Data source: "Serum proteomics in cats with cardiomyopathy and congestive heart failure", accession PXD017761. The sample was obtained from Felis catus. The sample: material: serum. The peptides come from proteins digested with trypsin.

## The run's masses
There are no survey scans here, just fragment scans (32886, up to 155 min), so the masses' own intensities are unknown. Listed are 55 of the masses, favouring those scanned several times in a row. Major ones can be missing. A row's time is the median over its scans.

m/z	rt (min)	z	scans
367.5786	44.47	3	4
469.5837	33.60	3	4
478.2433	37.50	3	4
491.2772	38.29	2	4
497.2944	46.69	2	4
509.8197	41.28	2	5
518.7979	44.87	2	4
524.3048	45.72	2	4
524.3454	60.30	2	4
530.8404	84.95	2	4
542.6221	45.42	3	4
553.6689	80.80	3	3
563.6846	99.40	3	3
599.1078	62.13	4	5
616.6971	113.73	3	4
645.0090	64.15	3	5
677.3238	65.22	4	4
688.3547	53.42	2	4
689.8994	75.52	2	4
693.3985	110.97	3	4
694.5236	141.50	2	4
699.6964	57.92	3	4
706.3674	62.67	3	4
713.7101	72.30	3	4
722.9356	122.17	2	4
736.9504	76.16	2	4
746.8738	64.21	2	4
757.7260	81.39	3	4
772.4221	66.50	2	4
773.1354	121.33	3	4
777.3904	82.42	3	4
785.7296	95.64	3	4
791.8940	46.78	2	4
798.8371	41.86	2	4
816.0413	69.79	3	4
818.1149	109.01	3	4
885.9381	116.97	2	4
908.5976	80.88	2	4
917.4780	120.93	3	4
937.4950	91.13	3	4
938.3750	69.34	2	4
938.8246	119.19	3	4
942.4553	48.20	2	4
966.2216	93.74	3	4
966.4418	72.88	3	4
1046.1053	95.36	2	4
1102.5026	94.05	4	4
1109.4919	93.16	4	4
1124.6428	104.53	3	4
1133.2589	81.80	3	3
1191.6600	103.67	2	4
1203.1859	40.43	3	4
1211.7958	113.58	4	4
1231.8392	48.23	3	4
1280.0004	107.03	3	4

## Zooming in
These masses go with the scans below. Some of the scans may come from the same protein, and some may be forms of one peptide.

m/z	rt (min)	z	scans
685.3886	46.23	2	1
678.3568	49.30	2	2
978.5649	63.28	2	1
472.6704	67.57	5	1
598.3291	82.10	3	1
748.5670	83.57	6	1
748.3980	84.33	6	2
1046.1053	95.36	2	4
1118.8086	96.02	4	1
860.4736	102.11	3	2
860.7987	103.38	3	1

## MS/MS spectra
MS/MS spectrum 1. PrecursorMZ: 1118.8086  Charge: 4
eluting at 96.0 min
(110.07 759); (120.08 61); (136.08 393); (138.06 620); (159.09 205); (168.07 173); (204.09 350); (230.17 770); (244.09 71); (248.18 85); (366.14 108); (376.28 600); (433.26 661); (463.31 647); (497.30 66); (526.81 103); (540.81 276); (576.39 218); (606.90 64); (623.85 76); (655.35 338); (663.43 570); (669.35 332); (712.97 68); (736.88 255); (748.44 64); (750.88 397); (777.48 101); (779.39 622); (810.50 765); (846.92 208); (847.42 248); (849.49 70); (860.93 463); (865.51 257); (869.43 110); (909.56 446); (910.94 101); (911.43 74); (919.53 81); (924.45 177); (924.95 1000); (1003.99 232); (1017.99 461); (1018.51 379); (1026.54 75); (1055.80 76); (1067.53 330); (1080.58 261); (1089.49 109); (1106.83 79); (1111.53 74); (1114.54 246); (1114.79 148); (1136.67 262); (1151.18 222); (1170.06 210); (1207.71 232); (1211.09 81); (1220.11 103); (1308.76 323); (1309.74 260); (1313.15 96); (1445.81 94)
Fragment annotation: 376.28 = y1 +K[+229.1629], 463.31 = y2 +S, 576.39 = y3 +L, 663.43 = y4 +S, 810.50 = y5 +F, 909.56 = y6 +V, 1136.67 = y8 +NL, 1207.71 = y9 +A, 1308.76 = y10 +T, 1026.54 = y16(2+), 865.51 = b3 +[+229.1629]-YK[+229.1629]D, 433.26 = b3(2+), 497.30 = b4(2+) +Q, 540.81 = b5(2+) +S, 669.35 = b7(2+) +PC[+57.0215], 750.88 = b8(2+) +Y, 779.39 = b9(2+) +G, 860.93 = b10(2+) +Y, 924.95 = b11(2+) +Q, 1017.99 = b12(2+) +W, 1067.53 = b13(2+) +V, 1211.09 = b16(2+) +SAE, 1114.54 = p-17(4+), 244.09 = DQ internal, 110.07 = imm. H, 120.08 = imm. F, 136.08 = imm. Y, 159.09 = imm. W, 230.17 = intact tag, 1114.79 = p-17(4+) M+1
Suggested sequence: [+229.1629]-YK[+229.1629]DQSPC[+57.0215]YGYQWVSAENEEAYHTANLVFSLSK[+229.1629] - firm, 99%
From: Alpha-2-macroglobulin (A2M, A0ABI7YCN6)

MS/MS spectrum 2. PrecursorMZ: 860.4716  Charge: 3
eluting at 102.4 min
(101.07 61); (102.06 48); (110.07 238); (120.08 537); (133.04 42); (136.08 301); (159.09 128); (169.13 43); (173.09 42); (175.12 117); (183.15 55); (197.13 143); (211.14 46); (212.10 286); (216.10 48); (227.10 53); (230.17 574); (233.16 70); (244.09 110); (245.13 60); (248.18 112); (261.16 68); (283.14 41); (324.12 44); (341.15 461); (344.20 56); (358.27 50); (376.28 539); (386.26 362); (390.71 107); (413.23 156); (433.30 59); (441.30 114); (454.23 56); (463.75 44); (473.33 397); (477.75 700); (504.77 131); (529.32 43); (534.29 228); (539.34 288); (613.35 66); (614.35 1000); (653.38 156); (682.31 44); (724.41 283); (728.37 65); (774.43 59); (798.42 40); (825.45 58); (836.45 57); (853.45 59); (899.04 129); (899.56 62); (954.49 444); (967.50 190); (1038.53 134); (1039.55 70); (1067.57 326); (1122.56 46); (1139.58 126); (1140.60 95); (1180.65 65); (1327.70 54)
Fragment annotation: 376.28 = y1 +K[+229.1629], 539.34 = y2 +Y, 653.38 = y3 +N, 724.41 = y4 +A, 853.45 = y5 +E, 967.50 = y6 +N, 1038.53 = y7 +A, 1139.58 = y8 +T, 386.26 = b2 +[+229.1629]-GV, 614.35 = b4 +PM, 825.45 = b6 +PN, 954.49 = b7 +E, 1067.57 = b8 +L, 1180.65 = b9 +I, 836.45 = y5-17, 1122.56 = y8-17, 358.27 = a2, 169.13 = VP-28 internal, 173.09 = TA internal, 197.13 = VP internal, 212.10 = PN internal, 216.10 = NE-28 internal, 233.16 = IF-28 internal, 244.09 = NE internal, 261.16 = IF internal, 341.15 = PNE internal, 102.06 = imm. E, 120.08 = imm. F, 136.08 = imm. Y, 230.17 = intact tag
Suggested sequence: [+229.1629]-GVPMPNELIFITANEANYK[+229.1629] - firm, 99%
From: Alpha-2-macroglobulin (A2M, A0ABI7YCN6)

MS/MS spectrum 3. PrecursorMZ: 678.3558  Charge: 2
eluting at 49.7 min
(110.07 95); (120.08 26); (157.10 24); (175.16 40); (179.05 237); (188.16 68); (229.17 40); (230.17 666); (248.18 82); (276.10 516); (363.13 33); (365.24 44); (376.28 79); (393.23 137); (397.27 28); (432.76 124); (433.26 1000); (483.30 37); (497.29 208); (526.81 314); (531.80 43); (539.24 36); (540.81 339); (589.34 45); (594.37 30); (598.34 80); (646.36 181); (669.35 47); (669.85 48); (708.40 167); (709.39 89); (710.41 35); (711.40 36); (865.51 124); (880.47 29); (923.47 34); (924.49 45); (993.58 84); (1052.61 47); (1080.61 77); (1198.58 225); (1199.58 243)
Relative to scan 1, the neutral mass is about 3116.51 Da lighter. The peaks in common include that scan's b3, b4(2+) and b5(2+).
Fragment annotation: 179.05 = y1 +C[+57.0215], 276.10 = y2 +P, 363.13 = y3 +S, 393.23 = b1 +[+229.1629]-Y, 865.51 = b3 +K[+229.1629]D, 993.58 = b4 +Q, 497.29 = b4(2+), 1080.61 = b5 +S, 540.81 = b5(2+), 589.34 = b6(2+) +P, 531.80 = b5-18(2+), 365.24 = a1, 1052.61 = a5, 669.35 = p-18(2+), 669.85 = p-17(2+), 230.17 = intact tag
Suggested sequence: [+229.1629]-YK[+229.1629]DQSPC[+57.0215] - good, 95%
From: Alpha-2-macroglobulin (A2M, A0ABI7YCN6)

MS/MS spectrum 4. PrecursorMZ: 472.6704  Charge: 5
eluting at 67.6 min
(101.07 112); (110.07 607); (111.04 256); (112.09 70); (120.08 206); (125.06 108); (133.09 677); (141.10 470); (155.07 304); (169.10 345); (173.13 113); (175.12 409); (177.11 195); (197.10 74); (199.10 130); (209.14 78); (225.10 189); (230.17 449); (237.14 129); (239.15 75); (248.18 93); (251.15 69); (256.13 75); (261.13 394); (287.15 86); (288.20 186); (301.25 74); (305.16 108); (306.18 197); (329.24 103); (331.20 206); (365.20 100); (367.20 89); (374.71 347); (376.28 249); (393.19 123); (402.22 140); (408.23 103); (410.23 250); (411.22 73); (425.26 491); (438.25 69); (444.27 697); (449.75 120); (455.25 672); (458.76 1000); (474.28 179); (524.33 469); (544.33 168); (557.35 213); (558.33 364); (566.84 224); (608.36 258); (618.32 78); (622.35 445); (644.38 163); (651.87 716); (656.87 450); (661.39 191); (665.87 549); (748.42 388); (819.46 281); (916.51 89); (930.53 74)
Fragment annotation: 175.12 = y1 +R, 288.20 = y2 +L, 425.26 = y3 +H, 524.33 = y4 +V, 661.39 = y5 +H, 331.20 = y5(2+), 748.42 = y6 +S, 374.71 = y6(2+), 819.46 = y7 +A, 410.23 = y7(2+), 916.51 = y8 +P, 458.76 = y8(2+), 306.18 = y8(3+), 329.24 = b1 +[+229.1629]-V, 444.27 = b2 +D, 557.35 = b3 +L, 644.38 = b4 +S, 474.28 = b6(2+) +FR, 558.33 = b8(2+) +PA, 622.35 = b9(2+) +Q, 665.87 = b10(2+) +S, 408.23 = y3-17, 449.75 = y8-18(2+), 930.53 = b6-17, 656.87 = b10-18(2+), 301.25 = a1, 141.10 = PA-28 internal, 169.10 = PA internal, 197.10 = SH-28 internal, 209.14 = HV-28 internal, 225.10 = SH internal, 237.14 = HV internal, 251.15 = HL internal, 256.13 = PAS internal, 393.19 = PASH internal, 101.07 = imm. Q, 110.07 = imm. H, 112.09 = imm. R-17, 120.08 = imm. F, 230.17 = intact tag
Suggested sequence: [+229.1629]-VDLSFRPAQSLPASHVHLR - firm, 99%
From: Alpha-2-macroglobulin (A2M, A0ABI7YCN6)

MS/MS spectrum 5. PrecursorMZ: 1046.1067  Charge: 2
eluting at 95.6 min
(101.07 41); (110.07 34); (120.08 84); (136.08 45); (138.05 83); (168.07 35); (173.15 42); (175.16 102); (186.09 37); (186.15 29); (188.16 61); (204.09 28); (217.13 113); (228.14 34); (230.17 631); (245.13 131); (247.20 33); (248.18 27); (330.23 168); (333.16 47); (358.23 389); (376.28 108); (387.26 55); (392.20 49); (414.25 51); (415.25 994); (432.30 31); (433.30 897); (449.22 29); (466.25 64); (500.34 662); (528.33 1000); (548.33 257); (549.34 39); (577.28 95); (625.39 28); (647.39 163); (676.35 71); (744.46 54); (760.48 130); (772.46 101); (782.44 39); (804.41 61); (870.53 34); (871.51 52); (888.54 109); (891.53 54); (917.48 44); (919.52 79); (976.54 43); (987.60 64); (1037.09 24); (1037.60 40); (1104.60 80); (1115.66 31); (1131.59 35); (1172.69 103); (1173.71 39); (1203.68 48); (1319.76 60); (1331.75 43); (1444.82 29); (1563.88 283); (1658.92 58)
Fragment annotation: 376.28 = y1 +K[+229.1629], 433.30 = y2 +G, 548.33 = y3 +D, 647.39 = y4 +V, 760.48 = y5 +L, 888.54 = y6 +Q, 987.60 = y7 +V, 1115.66 = y8 +Q, 1172.69 = y9 +G, 1319.76 = y10 +F, 1563.88 = y12 +PF, 782.44 = y12(2+), 358.23 = b1 +[+229.1629]-Q, 415.25 = b2 +G, 528.33 = b3 +I, 625.39 = b4 +P, 772.46 = b5 +F, 919.52 = b6 +F, 976.54 = b7 +G, 1104.60 = b8 +Q, 1203.68 = b9 +V, 1444.82 = b11 +QL, 1658.92 = b13 +VD, 870.53 = y6-18, 871.51 = y6-17, 330.23 = a1, 387.26 = a2, 500.34 = a3, 744.46 = a5, 891.53 = a6, 1037.09 = p-18(2+), 186.09 = GQ internal, 217.13 = PF-28 internal, 228.14 = QV internal, 245.13 = PF internal, 333.16 = FGQ internal, 392.20 = PFF internal, 449.22 = PFFG internal, 577.28 = PFFGQ internal, 676.35 = PFFGQV internal, 101.07 = imm. Q, 120.08 = imm. F, 230.17 = intact tag, 1037.60 = p-18(2+) M+1
Suggested sequence: [+229.1629]-QGIPFFGQVQLVDGK[+229.1629] - firm, 99%
From: Alpha-2-macroglobulin (A2M, A0ABI7YCN6)

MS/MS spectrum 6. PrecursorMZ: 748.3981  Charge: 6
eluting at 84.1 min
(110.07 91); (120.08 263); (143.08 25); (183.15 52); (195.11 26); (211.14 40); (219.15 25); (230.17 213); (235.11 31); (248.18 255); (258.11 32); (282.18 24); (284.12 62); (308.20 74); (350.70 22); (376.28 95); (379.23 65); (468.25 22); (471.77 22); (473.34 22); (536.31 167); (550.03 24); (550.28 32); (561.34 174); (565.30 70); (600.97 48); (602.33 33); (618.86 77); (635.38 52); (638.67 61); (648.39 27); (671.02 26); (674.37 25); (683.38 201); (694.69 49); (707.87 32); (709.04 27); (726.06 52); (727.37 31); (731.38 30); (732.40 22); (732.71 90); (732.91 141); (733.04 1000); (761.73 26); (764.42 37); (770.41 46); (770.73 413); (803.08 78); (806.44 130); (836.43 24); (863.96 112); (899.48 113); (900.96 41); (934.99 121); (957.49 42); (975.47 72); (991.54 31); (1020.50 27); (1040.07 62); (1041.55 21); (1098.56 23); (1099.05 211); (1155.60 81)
Fragment annotation: 376.28 = y1 +K[+229.1629], 671.02 = y33(6+), 350.70 = b4(2+), 471.77 = b6(2+) +LE, 732.40 = y4-17, 110.07 = imm. H, 120.08 = imm. F, 230.17 = intact tag
Suggested sequence: [+229.1629]-SFVHLEPMPHELPC[+57.0215]GQTQTVQAHYILNGHALEMLK[+229.1629] with an M+1 precursor - tentative, 40%; [+229.1629]-SFVHLEPMPHELPC[+57.0215]GQTQTVQAHYILN[+0.9840]GHALEMLK[+229.1629] - speculative, 15%
From: Alpha-2-macroglobulin (A2M, A0ABI7YCN6), if the peptide is right

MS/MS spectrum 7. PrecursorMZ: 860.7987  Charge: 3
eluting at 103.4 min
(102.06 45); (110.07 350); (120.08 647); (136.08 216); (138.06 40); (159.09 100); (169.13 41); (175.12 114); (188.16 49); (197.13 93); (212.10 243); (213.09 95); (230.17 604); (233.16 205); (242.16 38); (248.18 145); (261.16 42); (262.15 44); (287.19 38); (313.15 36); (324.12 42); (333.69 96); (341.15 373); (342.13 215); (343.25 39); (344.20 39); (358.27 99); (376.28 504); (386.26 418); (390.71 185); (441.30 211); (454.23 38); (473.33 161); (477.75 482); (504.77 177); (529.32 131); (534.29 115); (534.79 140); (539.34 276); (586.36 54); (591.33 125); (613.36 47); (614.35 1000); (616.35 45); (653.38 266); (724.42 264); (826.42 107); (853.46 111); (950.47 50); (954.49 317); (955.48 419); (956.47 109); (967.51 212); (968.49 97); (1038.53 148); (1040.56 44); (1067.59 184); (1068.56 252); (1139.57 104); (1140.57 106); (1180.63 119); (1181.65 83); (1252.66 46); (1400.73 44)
Against scan 2, the neutral mass is about 0.98 Da heavier. The peaks in common include that scan's b4, y1, y2, y3, y4, y5, y6 and y7. Moved by the same mass: that scan's b6 to 826.42, b7 to 955.48, b8 to 1068.56, b9 to 1181.65.
Fragment annotation: 376.28 = y1 +K[+229.1629], 539.34 = y2 +Y, 653.38 = y3 +N, 724.42 = y4 +A, 853.46 = y5 +E, 967.51 = y6 +N, 1038.53 = y7 +A, 1252.66 = y9 +IT, 287.19 = b1 +[+229.1629]-G, 386.26 = b2 +V, 614.35 = b4 +PM, 826.42 = b6 +PN[+0.9840], 955.48 = b7 +E, 1068.56 = b8 +L, 1181.65 = b9 +I, 950.47 = y6-17, 358.27 = a2, 586.36 = a4, 1040.56 = a8, 169.13 = VP-28 internal, 197.13 = VP internal, 213.09 = PN[+0.9840] internal, 233.16 = IF-28 internal, 261.16 = IF internal, 324.12 = PN[+0.9840]E-18 internal, 342.13 = PN[+0.9840]E internal, 102.06 = imm. E, 120.08 = imm. F, 136.08 = imm. Y, 230.17 = intact tag
Suggested sequence: [+229.1629]-GVPMPN[+0.9840]ELIFITANEANYK[+229.1629] - good, 90%
From: Alpha-2-macroglobulin (A2M, A0ABI7YCN6)

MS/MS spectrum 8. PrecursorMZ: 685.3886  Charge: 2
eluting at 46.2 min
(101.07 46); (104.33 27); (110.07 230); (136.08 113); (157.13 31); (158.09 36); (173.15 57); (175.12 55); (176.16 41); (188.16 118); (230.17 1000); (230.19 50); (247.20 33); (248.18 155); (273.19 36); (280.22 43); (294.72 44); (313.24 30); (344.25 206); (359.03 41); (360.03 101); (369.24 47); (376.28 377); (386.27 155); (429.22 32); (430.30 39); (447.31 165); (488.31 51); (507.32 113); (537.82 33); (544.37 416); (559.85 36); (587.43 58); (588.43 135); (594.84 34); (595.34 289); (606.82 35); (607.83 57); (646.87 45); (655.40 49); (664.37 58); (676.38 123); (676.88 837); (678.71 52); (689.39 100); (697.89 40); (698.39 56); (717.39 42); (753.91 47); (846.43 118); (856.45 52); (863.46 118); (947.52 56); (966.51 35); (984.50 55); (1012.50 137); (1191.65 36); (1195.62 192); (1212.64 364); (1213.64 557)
Fragment annotation: 376.28 = y1 +K[+229.1629], 507.32 = y2 +M, 856.45 = y5 +GYE, 984.50 = y6 +Q, 386.27 = b1 +[+229.1629]-R, 863.46 = b5, 717.39 = b4-17, 846.43 = b5-17, 676.38 = p-18(2+), 676.88 = p-17(2+), 101.07 = imm. Q, 136.08 = imm. Y, 230.17 = intact tag
Suggested sequence: [+229.1629]-RQGYEMK[+229.1629] - good, 90%
From: Alpha-2-macroglobulin (A2M, A0ABI7YCN6)

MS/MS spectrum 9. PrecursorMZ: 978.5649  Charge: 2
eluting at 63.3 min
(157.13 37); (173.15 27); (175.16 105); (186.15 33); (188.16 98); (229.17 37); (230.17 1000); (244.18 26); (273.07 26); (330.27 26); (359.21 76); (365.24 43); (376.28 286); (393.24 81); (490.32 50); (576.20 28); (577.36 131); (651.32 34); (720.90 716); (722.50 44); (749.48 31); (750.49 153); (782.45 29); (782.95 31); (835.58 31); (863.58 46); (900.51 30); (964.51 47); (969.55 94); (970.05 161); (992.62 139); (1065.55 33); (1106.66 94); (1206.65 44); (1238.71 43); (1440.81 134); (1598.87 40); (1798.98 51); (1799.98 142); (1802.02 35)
Fragment annotation: 376.28 = y1 +K[+229.1629], 490.32 = y2 +N, 577.36 = y3 +S, 964.51 = y6 +NC[+57.0215]L, 1206.65 = y8 +IE, 782.45 = y9(2+) +K[+229.1629], 393.24 = b1 +[+229.1629]-Y, 750.49 = b2 +K[+229.1629], 863.58 = b3 +I, 992.62 = b4 +E, 1106.66 = b5 +N, 365.24 = a1, 722.50 = a2, 835.58 = a3, 969.55 = p-18(2+), 970.05 = p-17(2+), 230.17 = intact tag, 782.95 = y9(2+) M+1
Suggested sequence: [+229.1629]-YK[+229.1629]IENC[+57.0215]LSNK[+229.1629] - firm, 99%
From: Alpha-2-macroglobulin (A2M, A0ABI7YCN6)

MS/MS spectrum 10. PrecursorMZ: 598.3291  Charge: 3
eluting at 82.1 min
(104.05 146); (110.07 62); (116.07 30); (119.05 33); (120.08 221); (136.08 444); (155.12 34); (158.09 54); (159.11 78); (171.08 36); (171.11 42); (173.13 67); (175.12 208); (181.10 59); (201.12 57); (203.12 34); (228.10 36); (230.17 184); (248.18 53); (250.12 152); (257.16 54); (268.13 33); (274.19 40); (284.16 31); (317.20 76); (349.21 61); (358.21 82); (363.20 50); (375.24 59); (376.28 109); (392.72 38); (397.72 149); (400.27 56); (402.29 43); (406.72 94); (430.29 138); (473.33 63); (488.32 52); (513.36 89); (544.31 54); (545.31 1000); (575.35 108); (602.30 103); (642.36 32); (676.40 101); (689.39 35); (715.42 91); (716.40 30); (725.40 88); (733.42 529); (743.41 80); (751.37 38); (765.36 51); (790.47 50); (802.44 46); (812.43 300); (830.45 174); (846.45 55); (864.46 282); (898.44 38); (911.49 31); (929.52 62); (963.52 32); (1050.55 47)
Fragment annotation: 175.12 = y1 +R, 274.19 = y2 +V, 375.24 = y3 +T, 488.32 = y4 +L, 575.35 = y5 +S, 676.40 = y6 +T, 733.42 = y7 +G, 864.46 = y8 +M, 317.20 = b1 +[+229.1629]-S, 430.29 = b2 +I, 545.31 = b3 +D, 642.36 = b4 +P, 743.41 = b5 +T, 830.45 = b6 +S, 929.52 = b7 +V, 158.09 = y1-17, 257.16 = y2-17, 358.21 = y3-17, 715.42 = y7-18, 716.40 = y7-17, 846.45 = y8-18, 725.40 = b5-18, 812.43 = b6-18, 402.29 = a2, 173.13 = SL-28 internal, 201.12 = SL internal, 104.05 = imm. M, 230.17 = intact tag
Suggested sequence: [+229.1629]-SIDPTSVMGTSLTVR - firm, 99%
From: Alpha-2-macroglobulin (A2M, A0ABI7YCN6)

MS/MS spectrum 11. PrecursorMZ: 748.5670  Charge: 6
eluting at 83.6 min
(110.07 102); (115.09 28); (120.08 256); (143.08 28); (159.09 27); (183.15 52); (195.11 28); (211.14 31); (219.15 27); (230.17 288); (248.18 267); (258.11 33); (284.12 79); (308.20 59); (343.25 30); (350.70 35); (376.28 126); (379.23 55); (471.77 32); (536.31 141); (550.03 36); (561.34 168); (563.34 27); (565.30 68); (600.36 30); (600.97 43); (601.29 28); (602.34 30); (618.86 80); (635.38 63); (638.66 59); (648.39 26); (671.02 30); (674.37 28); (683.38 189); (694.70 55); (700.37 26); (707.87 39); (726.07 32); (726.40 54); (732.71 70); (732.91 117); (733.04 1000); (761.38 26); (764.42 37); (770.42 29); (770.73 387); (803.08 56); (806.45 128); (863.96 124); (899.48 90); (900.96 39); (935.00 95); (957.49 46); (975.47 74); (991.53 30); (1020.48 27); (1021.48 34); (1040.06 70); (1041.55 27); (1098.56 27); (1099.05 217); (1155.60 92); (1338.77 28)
Fragment annotation: 376.28 = y1 +K[+229.1629], 563.34 = b3 +[+229.1629]-SFV, 350.70 = b4(2+) +H, 471.77 = b6(2+) +LE, 110.07 = imm. H, 120.08 = imm. F, 230.17 = intact tag
Suggested sequence: [+229.1629]-SFVHLEPMPHELPC[+57.0215]GQTQTVQAHYILNGHALEMLK[+229.1629] with an M+2 precursor - speculative, 35%; [+229.1629]-SFVHLEPMPHELPC[+57.0215]GQTQTVQAHYILN[+0.9840]GHALEMLK[+229.1629] with an M+1 precursor - speculative, 15%; [+229.1629]-IQHGTHPAIHDILALREC[+57.0215]FSNHPLGMNQLHALQMK[+229.1629] - speculative, 5%
From: Alpha-2-macroglobulin (A2M, A0ABI7YCN6), if the peptide is right

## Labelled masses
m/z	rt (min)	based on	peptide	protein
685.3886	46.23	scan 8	[+229.1629]-RQGYEMK[+229.1629]	A2M
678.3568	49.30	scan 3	[+229.1629]-YK[+229.1629]DQSPC[+57.0215]	A2M
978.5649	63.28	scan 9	[+229.1629]-YK[+229.1629]IENC[+57.0215]LSNK[+229.1629]	A2M
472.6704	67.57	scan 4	[+229.1629]-VDLSFRPAQSLPASHVHLR	A2M
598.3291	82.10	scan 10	[+229.1629]-SIDPTSVMGTSLTVR	A2M
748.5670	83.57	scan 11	[+229.1629]-SFVHLEPMPHELPC[+57.0215]GQTQTVQAHYILNGHALEMLK[+229.1629] with an M+2 precursor (only a guess)	A2M, if the peptide is right
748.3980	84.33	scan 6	[+229.1629]-SFVHLEPMPHELPC[+57.0215]GQTQTVQAHYILNGHALEMLK[+229.1629] with an M+1 precursor (only a guess)	A2M, if the peptide is right
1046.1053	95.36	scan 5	[+229.1629]-QGIPFFGQVQLVDGK[+229.1629]	A2M
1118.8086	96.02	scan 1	[+229.1629]-YK[+229.1629]DQSPC[+57.0215]YGYQWVSAENEEAYHTANLVFSLSK[+229.1629]	A2M
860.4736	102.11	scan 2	[+229.1629]-GVPMPNELIFITANEANYK[+229.1629]	A2M
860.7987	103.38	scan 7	[+229.1629]-GVPMPN[+0.9840]ELIFITANEANYK[+229.1629]	A2M

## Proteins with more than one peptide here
- Scans 1, 2, 3, 4, 5, 7, 8, 9 and 10: 8 peptides of Alpha-2-macroglobulin (A2M, A0ABI7YCN6). These scans cover residues 302-308, 350-383, 397-411, 414-445 and 547-575 of its 1464 residues. Scans 6 and 11 may belong here too.